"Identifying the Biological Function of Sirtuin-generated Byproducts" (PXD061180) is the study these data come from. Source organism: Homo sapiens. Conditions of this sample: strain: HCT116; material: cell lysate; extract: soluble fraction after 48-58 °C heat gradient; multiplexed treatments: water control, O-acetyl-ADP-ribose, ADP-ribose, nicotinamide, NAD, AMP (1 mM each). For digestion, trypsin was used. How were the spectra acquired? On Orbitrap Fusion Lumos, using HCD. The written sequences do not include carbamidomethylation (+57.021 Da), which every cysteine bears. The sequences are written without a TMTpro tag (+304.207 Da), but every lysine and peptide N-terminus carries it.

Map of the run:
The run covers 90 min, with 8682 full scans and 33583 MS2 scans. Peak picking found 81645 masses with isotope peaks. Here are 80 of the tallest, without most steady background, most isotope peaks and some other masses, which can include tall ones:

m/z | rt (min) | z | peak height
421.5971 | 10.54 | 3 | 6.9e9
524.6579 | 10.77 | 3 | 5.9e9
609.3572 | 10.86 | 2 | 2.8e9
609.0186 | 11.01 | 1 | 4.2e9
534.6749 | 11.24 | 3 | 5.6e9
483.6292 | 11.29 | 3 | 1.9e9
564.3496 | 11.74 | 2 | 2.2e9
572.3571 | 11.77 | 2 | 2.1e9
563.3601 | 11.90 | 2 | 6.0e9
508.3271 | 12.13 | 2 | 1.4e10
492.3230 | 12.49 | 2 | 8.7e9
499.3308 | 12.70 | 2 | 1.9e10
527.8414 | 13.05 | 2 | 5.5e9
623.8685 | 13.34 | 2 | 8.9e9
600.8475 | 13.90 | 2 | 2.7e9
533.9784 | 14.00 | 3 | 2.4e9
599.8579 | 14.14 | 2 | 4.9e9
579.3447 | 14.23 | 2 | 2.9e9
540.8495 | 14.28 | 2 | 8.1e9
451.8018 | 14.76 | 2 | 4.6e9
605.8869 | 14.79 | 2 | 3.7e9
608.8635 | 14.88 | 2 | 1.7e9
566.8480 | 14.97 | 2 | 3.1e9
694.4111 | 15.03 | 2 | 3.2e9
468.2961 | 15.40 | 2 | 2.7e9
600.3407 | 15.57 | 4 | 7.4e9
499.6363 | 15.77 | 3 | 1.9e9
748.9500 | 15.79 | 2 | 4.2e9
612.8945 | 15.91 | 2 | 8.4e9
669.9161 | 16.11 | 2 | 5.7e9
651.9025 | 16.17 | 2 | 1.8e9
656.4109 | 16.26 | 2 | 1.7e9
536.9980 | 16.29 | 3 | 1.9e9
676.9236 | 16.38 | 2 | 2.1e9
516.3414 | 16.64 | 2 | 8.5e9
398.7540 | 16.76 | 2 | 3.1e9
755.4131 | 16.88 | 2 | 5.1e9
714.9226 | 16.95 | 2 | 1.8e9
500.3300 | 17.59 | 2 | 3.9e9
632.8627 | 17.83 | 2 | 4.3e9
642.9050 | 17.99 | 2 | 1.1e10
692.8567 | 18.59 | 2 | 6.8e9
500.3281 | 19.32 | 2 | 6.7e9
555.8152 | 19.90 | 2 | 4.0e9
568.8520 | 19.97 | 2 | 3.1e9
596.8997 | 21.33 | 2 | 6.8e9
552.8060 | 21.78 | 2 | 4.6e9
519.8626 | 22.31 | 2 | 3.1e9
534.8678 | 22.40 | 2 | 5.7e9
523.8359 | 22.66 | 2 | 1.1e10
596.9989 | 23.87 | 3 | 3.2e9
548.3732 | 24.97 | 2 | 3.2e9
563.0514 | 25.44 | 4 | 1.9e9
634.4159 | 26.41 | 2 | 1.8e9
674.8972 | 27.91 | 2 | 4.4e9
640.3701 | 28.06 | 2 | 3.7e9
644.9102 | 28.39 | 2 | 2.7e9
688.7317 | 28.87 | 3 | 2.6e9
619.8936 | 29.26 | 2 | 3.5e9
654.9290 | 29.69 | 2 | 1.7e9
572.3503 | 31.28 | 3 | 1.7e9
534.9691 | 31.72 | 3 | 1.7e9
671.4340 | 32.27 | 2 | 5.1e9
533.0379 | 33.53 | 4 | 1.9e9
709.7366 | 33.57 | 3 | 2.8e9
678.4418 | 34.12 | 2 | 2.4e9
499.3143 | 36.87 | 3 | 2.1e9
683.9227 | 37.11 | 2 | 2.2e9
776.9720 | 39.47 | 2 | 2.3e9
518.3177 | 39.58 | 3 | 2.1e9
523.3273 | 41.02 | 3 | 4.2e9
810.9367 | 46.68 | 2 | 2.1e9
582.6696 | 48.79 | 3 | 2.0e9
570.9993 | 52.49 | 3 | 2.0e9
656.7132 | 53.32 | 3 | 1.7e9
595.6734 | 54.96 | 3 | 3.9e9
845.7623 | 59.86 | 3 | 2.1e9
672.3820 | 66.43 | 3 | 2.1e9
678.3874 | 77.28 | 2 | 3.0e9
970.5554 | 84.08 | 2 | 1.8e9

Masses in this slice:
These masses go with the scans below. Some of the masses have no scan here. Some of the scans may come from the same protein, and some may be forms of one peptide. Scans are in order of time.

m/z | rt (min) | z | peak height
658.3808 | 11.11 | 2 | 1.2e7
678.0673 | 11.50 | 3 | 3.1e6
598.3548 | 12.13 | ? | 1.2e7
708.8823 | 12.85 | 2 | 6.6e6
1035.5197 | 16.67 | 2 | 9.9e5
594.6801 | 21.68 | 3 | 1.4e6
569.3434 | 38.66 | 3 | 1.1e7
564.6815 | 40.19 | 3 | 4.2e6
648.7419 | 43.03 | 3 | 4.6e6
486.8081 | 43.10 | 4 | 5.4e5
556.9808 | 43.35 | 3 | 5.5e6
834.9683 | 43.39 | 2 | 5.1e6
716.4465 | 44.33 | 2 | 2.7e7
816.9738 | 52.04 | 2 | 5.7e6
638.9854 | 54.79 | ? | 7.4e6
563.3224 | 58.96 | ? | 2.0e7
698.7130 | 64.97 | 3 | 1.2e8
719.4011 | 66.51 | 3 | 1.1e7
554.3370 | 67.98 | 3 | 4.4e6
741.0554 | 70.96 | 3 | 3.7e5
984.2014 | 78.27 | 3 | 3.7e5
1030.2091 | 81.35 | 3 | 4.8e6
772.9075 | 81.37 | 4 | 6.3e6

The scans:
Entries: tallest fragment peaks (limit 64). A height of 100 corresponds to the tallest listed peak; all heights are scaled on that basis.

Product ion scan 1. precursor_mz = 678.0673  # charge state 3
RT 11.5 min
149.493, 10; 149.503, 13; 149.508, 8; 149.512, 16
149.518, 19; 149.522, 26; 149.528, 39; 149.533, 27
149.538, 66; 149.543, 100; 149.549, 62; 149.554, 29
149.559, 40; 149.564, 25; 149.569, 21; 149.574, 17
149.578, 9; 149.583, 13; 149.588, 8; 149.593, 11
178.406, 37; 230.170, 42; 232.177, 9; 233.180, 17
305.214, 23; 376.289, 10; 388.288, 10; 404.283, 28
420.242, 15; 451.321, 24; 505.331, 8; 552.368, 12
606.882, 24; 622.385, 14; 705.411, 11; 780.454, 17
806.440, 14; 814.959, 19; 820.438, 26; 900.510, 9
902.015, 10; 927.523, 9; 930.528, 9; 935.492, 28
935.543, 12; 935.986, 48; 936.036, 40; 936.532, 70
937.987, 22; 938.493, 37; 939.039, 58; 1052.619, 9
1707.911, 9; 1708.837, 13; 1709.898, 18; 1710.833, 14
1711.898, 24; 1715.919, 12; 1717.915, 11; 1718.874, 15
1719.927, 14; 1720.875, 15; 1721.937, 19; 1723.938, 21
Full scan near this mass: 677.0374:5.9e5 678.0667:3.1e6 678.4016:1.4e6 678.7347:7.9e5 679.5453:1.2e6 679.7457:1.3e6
Interpretation: VTAEDKGTGNK, 0.90
Source protein: Endoplasmic reticulum chaperone BiP (HSPA5, P11021)
Marked peaks: 451.321 (y1); 622.385 (y3); 780.454 (y5); 606.882 (y6^2); 814.959 (y10^2); 404.283 (b1); 505.331 (b2); 705.411 (b4); 820.438 (b5); 806.440 (y10-17^2); 376.289 (a1); 305.214 (cleaved tag)

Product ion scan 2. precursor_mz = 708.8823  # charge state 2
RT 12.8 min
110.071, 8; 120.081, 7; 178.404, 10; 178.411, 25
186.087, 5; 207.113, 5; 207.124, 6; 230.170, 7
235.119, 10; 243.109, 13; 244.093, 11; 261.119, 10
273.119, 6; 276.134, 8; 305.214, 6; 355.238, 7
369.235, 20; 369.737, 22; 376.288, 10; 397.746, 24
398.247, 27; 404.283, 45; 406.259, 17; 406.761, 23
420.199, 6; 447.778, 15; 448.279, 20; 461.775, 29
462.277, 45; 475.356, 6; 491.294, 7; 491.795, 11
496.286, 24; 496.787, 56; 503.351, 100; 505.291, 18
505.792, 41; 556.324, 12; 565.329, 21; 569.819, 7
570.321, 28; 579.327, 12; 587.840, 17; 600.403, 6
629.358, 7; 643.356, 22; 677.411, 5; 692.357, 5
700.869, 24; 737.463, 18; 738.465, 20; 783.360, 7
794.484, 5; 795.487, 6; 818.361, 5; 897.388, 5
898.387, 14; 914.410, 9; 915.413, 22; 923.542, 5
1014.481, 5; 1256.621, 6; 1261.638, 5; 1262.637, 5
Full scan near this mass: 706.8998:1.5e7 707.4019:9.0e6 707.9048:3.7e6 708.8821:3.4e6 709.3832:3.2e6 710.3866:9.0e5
Interpretation: VVPHGQSFQN, 0.99
Source protein: Calpain-1 catalytic subunit (CAPN1, P07384)
Marked peaks: 261.119 (y2); 914.410 (y8); 404.283 (b1); 503.351 (b2); 600.403 (b3); 737.463 (b4); 794.484 (b5); 397.746 (b5^2); 461.775 (b6^2); 505.291 (b7^2); 243.109 (y2-18); 244.093 (y2-17); 897.388 (y8-17); 496.286 (b7-18^2); 569.819 (b8-18^2); 376.288 (a1); 475.356 (a2); 186.087 (internal GQ); 207.124 (internal PH-28); 235.119 (internal PH); 273.119 (internal GQS); 276.134 (internal FQ); 420.199 (internal PHGQ); 110.071 (immonium H); 120.081 (immonium F); 305.214 (cleaved tag)

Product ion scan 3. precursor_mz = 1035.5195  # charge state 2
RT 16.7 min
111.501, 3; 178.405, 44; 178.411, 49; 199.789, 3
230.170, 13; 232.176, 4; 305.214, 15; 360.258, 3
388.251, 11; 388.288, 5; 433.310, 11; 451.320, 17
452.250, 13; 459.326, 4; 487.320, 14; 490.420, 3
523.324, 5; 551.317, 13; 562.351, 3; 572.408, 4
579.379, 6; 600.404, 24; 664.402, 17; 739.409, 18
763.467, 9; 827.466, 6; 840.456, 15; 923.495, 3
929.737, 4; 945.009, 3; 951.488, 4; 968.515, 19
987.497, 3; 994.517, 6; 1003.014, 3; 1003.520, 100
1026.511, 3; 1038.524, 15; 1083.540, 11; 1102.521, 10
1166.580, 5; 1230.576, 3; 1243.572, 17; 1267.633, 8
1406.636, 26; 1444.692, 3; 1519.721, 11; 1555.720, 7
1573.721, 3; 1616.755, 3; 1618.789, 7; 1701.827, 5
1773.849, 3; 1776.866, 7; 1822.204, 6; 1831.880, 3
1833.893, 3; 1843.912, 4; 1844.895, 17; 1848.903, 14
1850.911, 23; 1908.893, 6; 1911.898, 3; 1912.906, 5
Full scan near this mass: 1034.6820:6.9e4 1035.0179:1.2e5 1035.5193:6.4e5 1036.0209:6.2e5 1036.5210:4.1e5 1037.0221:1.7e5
Interpretation: M(+15.99)VIYCDQTCQK, 0.99
Source protein: Ankyrin repeat and MYND domain-containing protein 2 (ANKMY2, Q8IV38)
Marked peaks: 451.320 (y1); 579.379 (y2); 739.409 (y3); 840.456 (y4); 968.515 (y5); 1083.540 (y6); 1243.572 (y7); 1406.636 (y8); 1519.721 (y9); 1618.789 (y10); 452.250 (b1); 551.317 (b2); 664.402 (b3); 827.466 (b4); 987.497 (b5); 1102.521 (b6); 1230.576 (b7); 433.310 (y1-18); 562.351 (y2-17); 951.488 (y5-17); 487.320 (b2-64); 600.404 (b3-64); 763.467 (b4-64); 923.495 (b5-64); 1038.524 (b6-64); 1166.580 (b7-64); 1267.633 (b8-64); 1555.720 (b10-64); 523.324 (a2); 1003.520 (prec-64^2); 1026.511 (prec-18^2); 305.214 (cleaved tag)

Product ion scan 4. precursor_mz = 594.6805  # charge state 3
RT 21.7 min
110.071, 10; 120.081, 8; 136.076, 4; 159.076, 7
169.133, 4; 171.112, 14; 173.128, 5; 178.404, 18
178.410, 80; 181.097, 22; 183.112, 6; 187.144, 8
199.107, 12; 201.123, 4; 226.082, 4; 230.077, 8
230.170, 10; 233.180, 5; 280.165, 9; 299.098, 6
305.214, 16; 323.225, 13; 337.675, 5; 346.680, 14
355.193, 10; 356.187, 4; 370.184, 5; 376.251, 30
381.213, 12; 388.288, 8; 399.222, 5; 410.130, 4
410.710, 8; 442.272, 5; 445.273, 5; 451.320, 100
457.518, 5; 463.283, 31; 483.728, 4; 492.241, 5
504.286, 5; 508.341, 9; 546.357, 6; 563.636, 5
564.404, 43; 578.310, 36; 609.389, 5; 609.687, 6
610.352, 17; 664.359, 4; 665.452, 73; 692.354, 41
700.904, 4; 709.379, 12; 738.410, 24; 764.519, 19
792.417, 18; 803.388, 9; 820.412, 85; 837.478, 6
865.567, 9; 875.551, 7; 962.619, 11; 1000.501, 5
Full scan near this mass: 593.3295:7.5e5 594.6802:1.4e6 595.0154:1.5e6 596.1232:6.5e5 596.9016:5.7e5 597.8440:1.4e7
Interpretation: ASDNQPTVTIK, 0.99
Source protein: Endoplasmic reticulum chaperone BiP (HSPA5, P11021)
Marked peaks: 451.320 (y1); 564.404 (y2); 665.452 (y3); 764.519 (y4); 865.567 (y5); 962.619 (y6); 376.251 (b1); 463.283 (b2); 578.310 (b3); 692.354 (b4); 820.412 (b5); 445.273 (b2-18); 803.388 (b5-17); 1000.501 (b7-18); 664.359 (a4); 792.417 (a5); 171.112 (internal PT-28); 173.128 (internal TV-28); 181.097 (internal PT-18); 183.112 (internal TV-18); 199.107 (internal PT); 201.123 (internal TV); 230.077 (internal DN); 399.222 (internal PTVT); 305.214 (cleaved tag)

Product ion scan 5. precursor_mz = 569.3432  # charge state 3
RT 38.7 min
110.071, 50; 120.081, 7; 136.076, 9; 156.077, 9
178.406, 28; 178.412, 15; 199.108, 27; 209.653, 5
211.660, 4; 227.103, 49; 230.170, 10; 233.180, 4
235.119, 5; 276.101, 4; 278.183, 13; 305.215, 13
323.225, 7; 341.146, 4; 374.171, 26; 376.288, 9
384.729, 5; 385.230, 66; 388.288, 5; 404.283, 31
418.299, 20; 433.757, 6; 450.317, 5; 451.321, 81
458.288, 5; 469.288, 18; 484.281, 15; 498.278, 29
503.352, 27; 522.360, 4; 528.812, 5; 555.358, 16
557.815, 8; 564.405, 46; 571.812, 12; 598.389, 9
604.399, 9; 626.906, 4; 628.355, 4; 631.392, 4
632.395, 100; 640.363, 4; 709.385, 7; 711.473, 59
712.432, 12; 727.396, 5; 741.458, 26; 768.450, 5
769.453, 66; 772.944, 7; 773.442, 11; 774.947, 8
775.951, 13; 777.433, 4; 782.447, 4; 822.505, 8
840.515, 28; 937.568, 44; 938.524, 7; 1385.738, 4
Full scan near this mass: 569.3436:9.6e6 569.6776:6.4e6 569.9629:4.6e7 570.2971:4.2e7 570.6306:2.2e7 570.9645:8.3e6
Interpretation: VVEHPEFLK, 0.99
Source protein: Gelsolin (GSN, P06396)
Marked peaks: 451.321 (y1); 564.405 (y2); 711.473 (y3); 840.515 (y4); 937.568 (y5); 469.288 (y5^2); 404.283 (b1); 503.352 (b2); 632.395 (b3); 769.453 (b4); 385.230 (b4^2); 433.757 (b5^2); 498.278 (b6^2); 571.812 (b7^2); 628.355 (b8^2); 822.505 (y4-18); 528.812 (y6-18^2); 376.288 (a1); 604.399 (a3); 741.458 (a4); 199.108 (internal PE-28); 227.103 (internal PE); 235.119 (internal HP); 374.171 (internal PEF); 110.071 (immonium H); 120.081 (immonium F); 305.215 (cleaved tag)

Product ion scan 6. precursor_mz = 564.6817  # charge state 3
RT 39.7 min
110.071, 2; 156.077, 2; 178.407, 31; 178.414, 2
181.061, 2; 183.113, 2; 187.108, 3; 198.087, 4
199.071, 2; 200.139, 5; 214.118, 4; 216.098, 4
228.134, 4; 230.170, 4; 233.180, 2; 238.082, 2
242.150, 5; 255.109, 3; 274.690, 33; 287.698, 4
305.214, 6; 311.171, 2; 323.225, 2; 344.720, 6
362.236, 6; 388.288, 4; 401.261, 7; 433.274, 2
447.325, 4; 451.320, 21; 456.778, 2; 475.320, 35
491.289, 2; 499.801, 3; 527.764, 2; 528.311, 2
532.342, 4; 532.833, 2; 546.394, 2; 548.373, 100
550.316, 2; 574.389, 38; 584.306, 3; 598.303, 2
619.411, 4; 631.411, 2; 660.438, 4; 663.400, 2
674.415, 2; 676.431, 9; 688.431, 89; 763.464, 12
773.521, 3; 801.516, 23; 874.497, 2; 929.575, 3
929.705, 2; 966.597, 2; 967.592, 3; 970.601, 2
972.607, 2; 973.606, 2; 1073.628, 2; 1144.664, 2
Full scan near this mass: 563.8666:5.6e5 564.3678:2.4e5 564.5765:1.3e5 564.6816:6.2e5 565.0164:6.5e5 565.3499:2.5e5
Interpretation: GLVNLQSGAPK, 0.99
Source protein: AP-3 complex subunit mu-1 (AP3M1, Q9Y2T2)
Marked peaks: 451.320 (y1); 548.373 (y2); 274.690 (y2^2); 619.411 (y3); 676.431 (y4); 763.464 (y5); 362.236 (b1); 475.320 (b2); 574.389 (b3); 688.431 (b4); 801.516 (b5); 929.575 (b6); 1073.628 (b8); 1144.664 (b9); 874.497 (y6-17); 447.325 (a2); 546.394 (a3); 660.438 (a4); 773.521 (a5); 198.087 (internal QS-18); 200.139 (internal NL-28); 214.118 (internal VN); 216.098 (internal QS); 228.134 (internal NL); 242.150 (internal LQ); 305.214 (cleaved tag)

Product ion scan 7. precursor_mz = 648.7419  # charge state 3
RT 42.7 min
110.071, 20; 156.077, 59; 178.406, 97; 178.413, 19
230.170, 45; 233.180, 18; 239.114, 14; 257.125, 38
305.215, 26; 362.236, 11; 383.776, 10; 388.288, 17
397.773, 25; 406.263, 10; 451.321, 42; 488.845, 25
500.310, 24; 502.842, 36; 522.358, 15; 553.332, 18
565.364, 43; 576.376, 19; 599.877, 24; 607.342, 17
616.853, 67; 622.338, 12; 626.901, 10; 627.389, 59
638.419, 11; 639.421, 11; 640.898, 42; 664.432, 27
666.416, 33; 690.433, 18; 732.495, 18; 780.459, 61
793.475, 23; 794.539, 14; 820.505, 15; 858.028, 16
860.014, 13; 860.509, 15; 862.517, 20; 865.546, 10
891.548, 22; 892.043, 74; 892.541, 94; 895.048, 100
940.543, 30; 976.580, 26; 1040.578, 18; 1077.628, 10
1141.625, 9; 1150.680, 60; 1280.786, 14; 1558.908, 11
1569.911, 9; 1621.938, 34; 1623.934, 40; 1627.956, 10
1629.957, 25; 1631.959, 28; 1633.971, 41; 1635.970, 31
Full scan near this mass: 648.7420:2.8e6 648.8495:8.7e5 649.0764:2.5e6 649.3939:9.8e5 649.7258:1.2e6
Interpretation: GKPIFEVNK, 0.99
Source protein: SCY1-like protein 2 (SCYL2, Q6P3W7)
Marked peaks: 451.321 (y1); 565.364 (y2); 664.432 (y3); 793.475 (y4); 940.543 (y5); 1150.680 (y7); 362.236 (b1); 794.539 (b2); 397.773 (b2^2); 502.842 (b4^2); 576.376 (b5^2); 1280.786 (b6); 640.898 (b6^2); 690.433 (b7^2); 305.215 (cleaved tag)

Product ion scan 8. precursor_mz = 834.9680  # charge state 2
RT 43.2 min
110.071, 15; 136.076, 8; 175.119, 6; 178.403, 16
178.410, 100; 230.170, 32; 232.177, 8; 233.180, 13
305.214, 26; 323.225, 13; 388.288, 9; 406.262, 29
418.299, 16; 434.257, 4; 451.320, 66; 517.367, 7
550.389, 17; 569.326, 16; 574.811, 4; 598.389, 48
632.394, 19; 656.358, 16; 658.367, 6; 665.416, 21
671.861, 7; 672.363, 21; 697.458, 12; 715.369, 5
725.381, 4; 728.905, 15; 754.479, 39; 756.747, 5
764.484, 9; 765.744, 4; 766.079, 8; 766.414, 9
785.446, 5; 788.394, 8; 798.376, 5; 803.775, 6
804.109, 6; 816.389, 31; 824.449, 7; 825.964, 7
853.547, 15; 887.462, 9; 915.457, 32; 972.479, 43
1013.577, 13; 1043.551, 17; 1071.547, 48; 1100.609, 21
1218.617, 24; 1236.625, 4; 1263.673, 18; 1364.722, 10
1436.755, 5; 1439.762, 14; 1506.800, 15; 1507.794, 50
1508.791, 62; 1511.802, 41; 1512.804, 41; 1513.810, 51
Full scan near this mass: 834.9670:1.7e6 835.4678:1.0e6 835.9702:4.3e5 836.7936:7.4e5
Interpretation: TYSCVGVFK, 0.99
Source protein: Endoplasmic reticulum chaperone BiP (HSPA5, P11021)
Marked peaks: 451.320 (y1); 598.389 (y2); 697.458 (y3); 754.479 (y4); 853.547 (y5); 1013.577 (y6); 1100.609 (y7); 1263.673 (y8); 406.262 (b1); 569.326 (b2); 656.358 (b3); 816.389 (b4); 915.457 (b5); 972.479 (b6); 1071.547 (b7); 1218.617 (b8); 798.376 (b4-18); 788.394 (a4); 887.462 (a5); 1043.551 (a7); 825.964 (prec-18^2); 136.076 (immonium Y); 305.214 (cleaved tag)

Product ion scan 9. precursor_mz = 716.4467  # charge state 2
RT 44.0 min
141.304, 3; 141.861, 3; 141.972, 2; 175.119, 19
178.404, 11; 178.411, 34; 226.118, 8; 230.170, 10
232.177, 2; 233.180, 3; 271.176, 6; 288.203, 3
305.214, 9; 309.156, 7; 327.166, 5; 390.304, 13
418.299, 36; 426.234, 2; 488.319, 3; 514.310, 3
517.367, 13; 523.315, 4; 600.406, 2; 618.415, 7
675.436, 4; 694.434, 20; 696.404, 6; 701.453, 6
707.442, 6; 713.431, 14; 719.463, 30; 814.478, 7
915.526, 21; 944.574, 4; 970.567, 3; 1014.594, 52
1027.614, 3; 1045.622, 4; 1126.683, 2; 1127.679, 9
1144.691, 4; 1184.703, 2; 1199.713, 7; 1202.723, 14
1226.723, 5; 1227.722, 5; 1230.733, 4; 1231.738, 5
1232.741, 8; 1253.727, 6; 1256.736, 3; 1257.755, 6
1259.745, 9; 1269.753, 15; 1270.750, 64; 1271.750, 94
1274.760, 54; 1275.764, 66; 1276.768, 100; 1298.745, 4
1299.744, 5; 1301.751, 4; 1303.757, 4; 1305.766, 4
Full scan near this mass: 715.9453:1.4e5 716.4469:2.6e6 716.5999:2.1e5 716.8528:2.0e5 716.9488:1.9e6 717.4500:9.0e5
Interpretation: IVTTPQTVLR, 0.99
Source protein: Large ribosomal subunit protein bL21m (MRPL21, Q7Z2W9)
Marked peaks: 175.119 (y1); 288.203 (y2); 488.319 (y4); 713.431 (y6); 814.478 (y7); 915.526 (y8); 1014.594 (y9); 418.299 (b1); 517.367 (b2); 618.415 (b3); 719.463 (b4); 944.574 (b6); 1045.622 (b7); 1144.691 (b8); 271.176 (y2-17); 696.404 (y6-17); 600.406 (b3-18); 701.453 (b4-18); 1027.614 (b7-18); 1126.683 (b8-18); 390.304 (a1); 707.442 (prec-18^2); 309.156 (internal TPQ-18); 327.166 (internal TPQ); 426.234 (internal PQTV); 305.214 (cleaved tag)

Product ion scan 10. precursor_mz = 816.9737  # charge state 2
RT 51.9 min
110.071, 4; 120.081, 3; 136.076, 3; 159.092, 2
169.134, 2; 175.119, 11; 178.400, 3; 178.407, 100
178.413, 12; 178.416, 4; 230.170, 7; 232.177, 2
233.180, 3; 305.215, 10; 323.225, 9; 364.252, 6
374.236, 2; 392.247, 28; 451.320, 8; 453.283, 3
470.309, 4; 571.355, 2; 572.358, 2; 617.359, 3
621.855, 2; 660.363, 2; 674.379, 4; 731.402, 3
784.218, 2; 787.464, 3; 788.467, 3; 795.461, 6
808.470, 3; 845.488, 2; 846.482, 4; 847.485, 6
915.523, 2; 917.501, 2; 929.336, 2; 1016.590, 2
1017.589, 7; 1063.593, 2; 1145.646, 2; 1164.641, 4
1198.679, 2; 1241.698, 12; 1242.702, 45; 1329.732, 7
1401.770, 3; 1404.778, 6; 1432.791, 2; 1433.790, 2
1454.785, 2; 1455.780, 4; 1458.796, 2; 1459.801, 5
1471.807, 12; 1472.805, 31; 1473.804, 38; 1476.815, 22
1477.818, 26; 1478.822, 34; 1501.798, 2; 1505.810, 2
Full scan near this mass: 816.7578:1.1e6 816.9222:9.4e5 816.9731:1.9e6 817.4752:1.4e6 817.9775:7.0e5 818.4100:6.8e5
Interpretation: SPQGLGAFTPVVR, 0.99
Source protein: Receptor-type tyrosine-protein phosphatase S (PTPRS, Q13332)
Marked peaks: 175.119 (y1); 470.309 (y4); 571.355 (y5); 846.482 (y8); 1016.590 (y10); 1241.698 (y12); 392.247 (b1); 617.359 (b3); 674.379 (b4); 787.464 (b5); 915.523 (b7); 453.283 (y4-17); 364.252 (a1); 120.081 (immonium F); 305.215 (cleaved tag); 788.467 (b5 isotope)

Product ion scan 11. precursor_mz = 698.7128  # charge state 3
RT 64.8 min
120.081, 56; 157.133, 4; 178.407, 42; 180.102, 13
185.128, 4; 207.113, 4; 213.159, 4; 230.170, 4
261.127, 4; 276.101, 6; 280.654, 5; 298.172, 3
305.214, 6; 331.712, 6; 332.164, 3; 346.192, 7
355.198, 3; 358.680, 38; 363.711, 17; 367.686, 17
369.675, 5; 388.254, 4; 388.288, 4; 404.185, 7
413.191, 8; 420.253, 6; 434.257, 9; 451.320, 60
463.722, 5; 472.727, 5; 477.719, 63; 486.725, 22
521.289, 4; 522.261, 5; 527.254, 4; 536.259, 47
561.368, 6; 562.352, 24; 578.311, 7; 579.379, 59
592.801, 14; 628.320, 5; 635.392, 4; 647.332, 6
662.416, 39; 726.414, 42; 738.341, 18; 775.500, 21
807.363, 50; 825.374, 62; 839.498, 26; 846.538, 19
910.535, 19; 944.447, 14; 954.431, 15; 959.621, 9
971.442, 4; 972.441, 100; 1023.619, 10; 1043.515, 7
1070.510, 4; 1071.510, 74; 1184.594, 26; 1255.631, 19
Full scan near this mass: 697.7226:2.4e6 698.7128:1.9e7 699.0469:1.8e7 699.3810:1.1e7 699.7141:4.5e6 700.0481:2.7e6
Interpretation: ESGCSFVLALM(+15.99)QK, 0.99
Source protein: Calpain-1 catalytic subunit (CAPN1, P07384)
Marked peaks: 451.320 (y1); 579.379 (y2); 726.414 (y3); 363.711 (y3^2); 839.498 (y4); 420.253 (y4^2); 910.535 (y5); 1023.619 (y6); 434.257 (b1); 521.289 (b2); 578.311 (b3); 738.341 (b4); 825.374 (b5); 972.441 (b6); 1071.510 (b7); 1184.594 (b8); 1255.631 (b9); 561.368 (y2-18); 562.352 (y2-17); 662.416 (y3-64); 331.712 (y3-64^2); 355.198 (y3-17^2); 775.500 (y4-64); 388.254 (y4-64^2); 846.538 (y5-64); 959.621 (y6-64); 807.363 (b5-18); 954.431 (b6-18); 944.447 (a6); 1043.515 (a7); 157.133 (internal LA-28); 185.128 (internal LA); 213.159 (internal VL); 261.127 (internal LM(+15.99)); 276.101 (internal M(+15.99)Q); 332.164 (internal ALM(+15.99)); 120.081 (immonium F); 305.214 (cleaved tag)

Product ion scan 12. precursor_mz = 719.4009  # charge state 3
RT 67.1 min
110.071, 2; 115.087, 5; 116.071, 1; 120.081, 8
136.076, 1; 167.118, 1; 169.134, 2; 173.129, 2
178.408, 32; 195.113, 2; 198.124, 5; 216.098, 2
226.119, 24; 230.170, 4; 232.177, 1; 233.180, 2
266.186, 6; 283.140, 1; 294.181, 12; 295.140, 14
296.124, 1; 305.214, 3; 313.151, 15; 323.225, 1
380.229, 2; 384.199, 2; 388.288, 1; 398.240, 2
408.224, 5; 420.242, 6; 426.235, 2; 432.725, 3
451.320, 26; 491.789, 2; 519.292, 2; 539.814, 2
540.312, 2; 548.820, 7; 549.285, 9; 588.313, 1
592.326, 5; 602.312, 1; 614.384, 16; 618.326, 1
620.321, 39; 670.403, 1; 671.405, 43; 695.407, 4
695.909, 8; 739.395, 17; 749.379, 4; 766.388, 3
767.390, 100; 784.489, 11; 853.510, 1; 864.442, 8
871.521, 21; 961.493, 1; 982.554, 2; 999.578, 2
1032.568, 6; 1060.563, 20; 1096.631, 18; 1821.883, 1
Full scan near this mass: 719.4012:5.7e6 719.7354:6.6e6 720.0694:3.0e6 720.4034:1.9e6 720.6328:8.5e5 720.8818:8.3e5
Interpretation: DEAFPPVPQSLGYK, 0.99
Source protein: Calpain-1 catalytic subunit (CAPN1, P07384)
Marked peaks: 451.320 (y1); 614.384 (y2); 671.405 (y3); 784.489 (y4); 871.521 (y5); 999.578 (y6); 1096.631 (y7); 548.820 (y7^2); 695.407 (y10^2); 420.242 (b1); 549.285 (b2); 620.321 (b3); 767.390 (b4); 864.442 (b5); 961.493 (b6); 1060.563 (b7); 853.510 (y5-18); 982.554 (y6-17); 539.814 (y7-18^2); 540.312 (y7-17^2); 602.312 (b3-18); 749.379 (b4-18); 592.326 (a3); 739.395 (a4); 1032.568 (a7); 167.118 (internal PP-28); 195.113 (internal PP); 198.124 (internal PQ-28); 216.098 (internal QS); 226.119 (internal PQ); 294.181 (internal PPV); 295.140 (internal PQS-18); 313.151 (internal PQS); 426.235 (internal PQSL); 519.292 (internal PPVPQ); 120.081 (immonium F); 136.076 (immonium Y); 305.214 (cleaved tag)

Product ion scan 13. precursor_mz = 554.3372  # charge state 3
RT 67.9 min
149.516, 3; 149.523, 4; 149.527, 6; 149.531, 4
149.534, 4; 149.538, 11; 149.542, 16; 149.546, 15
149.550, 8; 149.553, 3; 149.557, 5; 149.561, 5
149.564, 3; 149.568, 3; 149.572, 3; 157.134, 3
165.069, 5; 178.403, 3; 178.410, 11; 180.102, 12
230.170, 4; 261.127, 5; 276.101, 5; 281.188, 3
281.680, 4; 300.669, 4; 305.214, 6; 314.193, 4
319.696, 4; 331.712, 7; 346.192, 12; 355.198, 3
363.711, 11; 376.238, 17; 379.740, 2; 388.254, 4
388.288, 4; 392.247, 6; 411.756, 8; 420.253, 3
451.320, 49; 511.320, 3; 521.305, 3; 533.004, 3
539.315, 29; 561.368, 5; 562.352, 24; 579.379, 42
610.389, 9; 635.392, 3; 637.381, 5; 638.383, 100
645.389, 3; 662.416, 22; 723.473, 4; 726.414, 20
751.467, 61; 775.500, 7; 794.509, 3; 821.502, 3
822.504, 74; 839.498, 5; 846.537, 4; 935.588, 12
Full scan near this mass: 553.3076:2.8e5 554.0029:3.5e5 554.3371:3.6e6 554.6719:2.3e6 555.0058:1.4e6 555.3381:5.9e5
Compared with scan 11, the neutral mass is about 433.13 Da lighter. Shared peaks include that scan's y1, y2, y3, y3^2, y4 and y4^2. Shifted by that mass: that scan's b5 to 392.247 (b1 here), b6 to 539.315 (b2 here), b7 to 638.383 (b3 here), b8 to 751.467 (b4 here), b9 to 822.504 (b5 here).
Interpretation: SFVLALM(+15.99)QK, 0.99
Source protein: Calpain-1 catalytic subunit (CAPN1, P07384)
Marked peaks: 451.320 (y1); 579.379 (y2); 726.414 (y3); 363.711 (y3^2); 839.498 (y4); 420.253 (y4^2); 392.247 (b1); 539.315 (b2); 638.383 (b3); 751.467 (b4); 822.504 (b5); 935.588 (b6); 561.368 (y2-18); 562.352 (y2-17); 281.680 (y2-17^2); 662.416 (y3-64); 331.712 (y3-64^2); 355.198 (y3-17^2); 775.500 (y4-64); 388.254 (y4-64^2); 846.537 (y5-64); 521.305 (b2-18); 511.320 (a2); 610.389 (a3); 723.473 (a4); 794.509 (a5); 533.004 (prec-64^3); 261.127 (internal LM(+15.99)); 276.101 (internal M(+15.99)Q); 305.214 (cleaved tag)

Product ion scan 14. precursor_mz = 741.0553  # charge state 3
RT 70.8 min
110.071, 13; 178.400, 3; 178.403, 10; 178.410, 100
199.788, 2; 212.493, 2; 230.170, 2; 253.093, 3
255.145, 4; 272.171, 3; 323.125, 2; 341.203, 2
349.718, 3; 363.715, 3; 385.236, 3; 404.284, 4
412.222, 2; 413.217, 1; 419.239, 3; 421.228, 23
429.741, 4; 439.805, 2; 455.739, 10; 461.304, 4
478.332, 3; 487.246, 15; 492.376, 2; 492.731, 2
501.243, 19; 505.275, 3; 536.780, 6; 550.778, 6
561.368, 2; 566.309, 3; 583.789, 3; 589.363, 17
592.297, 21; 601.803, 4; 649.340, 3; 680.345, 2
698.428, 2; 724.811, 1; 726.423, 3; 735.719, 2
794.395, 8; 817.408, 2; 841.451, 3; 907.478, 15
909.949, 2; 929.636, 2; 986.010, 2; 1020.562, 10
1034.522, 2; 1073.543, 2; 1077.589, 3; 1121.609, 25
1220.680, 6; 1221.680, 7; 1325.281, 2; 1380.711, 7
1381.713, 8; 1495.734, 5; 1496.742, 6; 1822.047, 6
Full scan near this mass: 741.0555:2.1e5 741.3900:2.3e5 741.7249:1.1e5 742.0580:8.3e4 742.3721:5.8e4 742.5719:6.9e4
Interpretation: VGQHDCVTIINNFFPR, 0.99
Source protein: Ankyrin repeat and MYND domain-containing protein 2 (ANKMY2, Q8IV38)
Marked peaks: 272.171 (y2); 419.239 (y3); 566.309 (y4); 680.345 (y5); 794.395 (y6); 907.478 (y7); 1020.562 (y8); 1121.609 (y9); 1220.680 (y10); 1380.711 (y11); 1495.734 (y12); 404.284 (b1); 461.304 (b2); 589.363 (b3); 726.423 (b4); 363.715 (b4^2); 841.451 (b5); 421.228 (b5^2); 501.243 (b6^2); 550.778 (b7^2); 255.145 (y2-17); 412.222 (b5-18^2); 492.731 (b6-17^2); 592.297 (b8-18^2); 561.368 (a3); 698.428 (a4); 253.093 (internal HD); 110.071 (immonium H); 1221.680 (y10 isotope); 1381.713 (y11 isotope); 1496.742 (y12 isotope)

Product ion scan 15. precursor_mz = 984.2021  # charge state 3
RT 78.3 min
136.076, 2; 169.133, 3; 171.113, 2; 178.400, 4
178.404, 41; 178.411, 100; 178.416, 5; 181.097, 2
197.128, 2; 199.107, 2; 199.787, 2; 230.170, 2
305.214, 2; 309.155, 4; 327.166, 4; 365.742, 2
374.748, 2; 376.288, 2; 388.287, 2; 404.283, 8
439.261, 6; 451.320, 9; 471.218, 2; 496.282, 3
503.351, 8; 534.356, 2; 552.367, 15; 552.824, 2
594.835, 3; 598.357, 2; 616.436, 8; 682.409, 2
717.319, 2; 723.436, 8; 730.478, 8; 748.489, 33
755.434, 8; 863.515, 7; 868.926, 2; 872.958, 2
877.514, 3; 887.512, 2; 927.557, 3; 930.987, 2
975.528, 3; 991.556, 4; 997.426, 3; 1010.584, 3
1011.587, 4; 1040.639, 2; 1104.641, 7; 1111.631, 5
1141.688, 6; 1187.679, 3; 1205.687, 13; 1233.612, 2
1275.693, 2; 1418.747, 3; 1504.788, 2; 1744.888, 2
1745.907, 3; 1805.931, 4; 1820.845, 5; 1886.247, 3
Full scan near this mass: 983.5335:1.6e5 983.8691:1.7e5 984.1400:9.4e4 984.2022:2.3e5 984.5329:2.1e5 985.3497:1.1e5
Interpretation: VVLNM(+15.99)NLTPTQGSYTFDPVTK picked at isotope +1, 0.99
Source protein: AP-3 complex subunit mu-1 (AP3M1, Q9Y2T2)
Marked peaks: 451.320 (y1); 552.367 (y2); 748.489 (y4); 374.748 (y4^2); 863.515 (y5); 1010.584 (y6); 1111.631 (y7); 1418.747 (y10); 872.958 (y13^2); 404.283 (b1); 503.351 (b2); 616.436 (b3); 730.478 (b4); 877.514 (b5); 991.556 (b6); 1104.641 (b7); 1205.687 (b8); 534.356 (y2-18); 365.742 (y4-18^2); 927.557 (b6-64); 1040.639 (b7-64); 1141.688 (b8-64); 1187.679 (b8-18); 376.288 (a1); 309.155 (internal PTQ-18); 327.166 (internal PTQ); 471.218 (internal PTQGS); 136.076 (immonium Y); 305.214 (cleaved tag); 1011.587 (y6 isotope)

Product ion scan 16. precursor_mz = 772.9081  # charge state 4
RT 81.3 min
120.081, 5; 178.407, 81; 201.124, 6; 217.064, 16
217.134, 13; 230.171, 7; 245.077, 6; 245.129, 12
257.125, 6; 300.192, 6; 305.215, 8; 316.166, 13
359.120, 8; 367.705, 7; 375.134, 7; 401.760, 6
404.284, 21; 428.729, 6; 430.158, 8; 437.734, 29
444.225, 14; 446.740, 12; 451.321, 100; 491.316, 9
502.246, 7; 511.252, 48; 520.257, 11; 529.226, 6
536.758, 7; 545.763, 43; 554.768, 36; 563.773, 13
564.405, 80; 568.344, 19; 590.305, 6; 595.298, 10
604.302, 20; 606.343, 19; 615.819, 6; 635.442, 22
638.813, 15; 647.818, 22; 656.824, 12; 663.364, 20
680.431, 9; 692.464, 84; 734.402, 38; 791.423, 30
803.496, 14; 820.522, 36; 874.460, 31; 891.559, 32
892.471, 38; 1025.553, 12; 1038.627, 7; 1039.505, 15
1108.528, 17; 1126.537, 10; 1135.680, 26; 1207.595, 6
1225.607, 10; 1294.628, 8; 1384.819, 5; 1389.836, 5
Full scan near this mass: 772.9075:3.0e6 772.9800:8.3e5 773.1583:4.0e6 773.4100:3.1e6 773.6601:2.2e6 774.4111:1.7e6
Interpretation: VSN(+0.98)GAGTM(+15.99)SVSLVADENPFAQGALK, 0.99
Source protein: Gelsolin (GSN, P06396)
Marked peaks: 451.321 (y1); 564.405 (y2); 635.442 (y3); 692.464 (y4); 820.522 (y5); 891.559 (y6); 1038.627 (y7); 1135.680 (y8); 568.344 (y8^2); 1025.553 (y17^2); 404.284 (b1); 491.316 (b2); 606.343 (b3); 663.364 (b4); 734.402 (b5); 791.423 (b6); 892.471 (b7); 1039.505 (b8); 1126.537 (b9); 1225.607 (b10); 803.496 (y5-17); 874.460 (b7-18); 1108.528 (b9-18); 1207.595 (b10-18); 1294.628 (b11-18); 201.124 (internal SL); 217.134 (internal PF-28); 245.077 (internal DE); 245.129 (internal PF); 257.125 (internal AQG); 300.192 (internal VSL); 316.166 (internal PFA); 359.120 (internal DEN); 430.158 (internal ADEN); 444.225 (internal PFAQ); 120.081 (immonium F); 305.215 (cleaved tag)

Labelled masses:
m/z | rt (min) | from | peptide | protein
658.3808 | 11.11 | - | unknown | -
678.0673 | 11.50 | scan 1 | VTAEDKGTGNK | HSPA5
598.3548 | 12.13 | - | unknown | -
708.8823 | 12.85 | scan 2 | VVPHGQSFQN | CAPN1
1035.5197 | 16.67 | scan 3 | M(+15.99)VIYCDQTCQK | ANKMY2
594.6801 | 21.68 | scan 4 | ASDNQPTVTIK | HSPA5
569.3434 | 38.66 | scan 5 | VVEHPEFLK | GSN
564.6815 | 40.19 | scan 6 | GLVNLQSGAPK | AP3M1
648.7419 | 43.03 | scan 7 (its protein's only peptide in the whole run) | GKPIFEVNK | SCYL2 (rests on one peptide)
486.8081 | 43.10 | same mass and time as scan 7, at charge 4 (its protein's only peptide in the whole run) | GKPIFEVNK | SCYL2 (rests on one peptide)
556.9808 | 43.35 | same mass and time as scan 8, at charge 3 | TYSCVGVFK | HSPA5
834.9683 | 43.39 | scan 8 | TYSCVGVFK | HSPA5
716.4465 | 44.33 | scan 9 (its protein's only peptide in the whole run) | IVTTPQTVLR | MRPL21 (rests on one peptide)
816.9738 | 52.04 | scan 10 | SPQGLGAFTPVVR | PTPRS
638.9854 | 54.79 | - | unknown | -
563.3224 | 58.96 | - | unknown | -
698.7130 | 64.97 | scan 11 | ESGCSFVLALM(+15.99)QK | CAPN1
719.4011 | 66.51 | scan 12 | DEAFPPVPQSLGYK | CAPN1
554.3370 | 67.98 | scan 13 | SFVLALM(+15.99)QK | CAPN1
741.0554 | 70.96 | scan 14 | VGQHDCVTIINNFFPR | ANKMY2
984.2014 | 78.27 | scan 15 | VVLNM(+15.99)NLTPTQGSYTFDPVTK picked at isotope +1 | AP3M1
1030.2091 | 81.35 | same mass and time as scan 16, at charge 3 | VSN(+0.98)GAGTM(+15.99)SVSLVADENPFAQGALK | GSN
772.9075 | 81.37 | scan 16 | VSN(+0.98)GAGTM(+15.99)SVSLVADENPFAQGALK | GSN

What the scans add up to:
- Scans 1, 4 and 8: 3 peptides of Endoplasmic reticulum chaperone BiP (HSPA5, P11021). These scans cover residues 38-46, 454-464 and 511-521 of its 654 residues.
- Scans 2, 11, 12 and 13: 4 peptides of Calpain-1 catalytic subunit (CAPN1, P07384). These scans cover residues 58-71, 134-143 and 414-426 of its 714 residues.
- Scans 3 and 14: 2 peptides of Ankyrin repeat and MYND domain-containing protein 2 (ANKMY2, Q8IV38). These scans cover residues 123-138 and 337-347 of its 441 residues.
- Scans 5 and 16: 2 peptides of Gelsolin (GSN, P06396). These scans cover residues 53-61 and 303-327 of its 782 residues.
- Scans 6 and 15: 2 peptides of AP-3 complex subunit mu-1 (AP3M1, Q9Y2T2). These scans cover residues 317-337 and 356-366 of its 418 residues.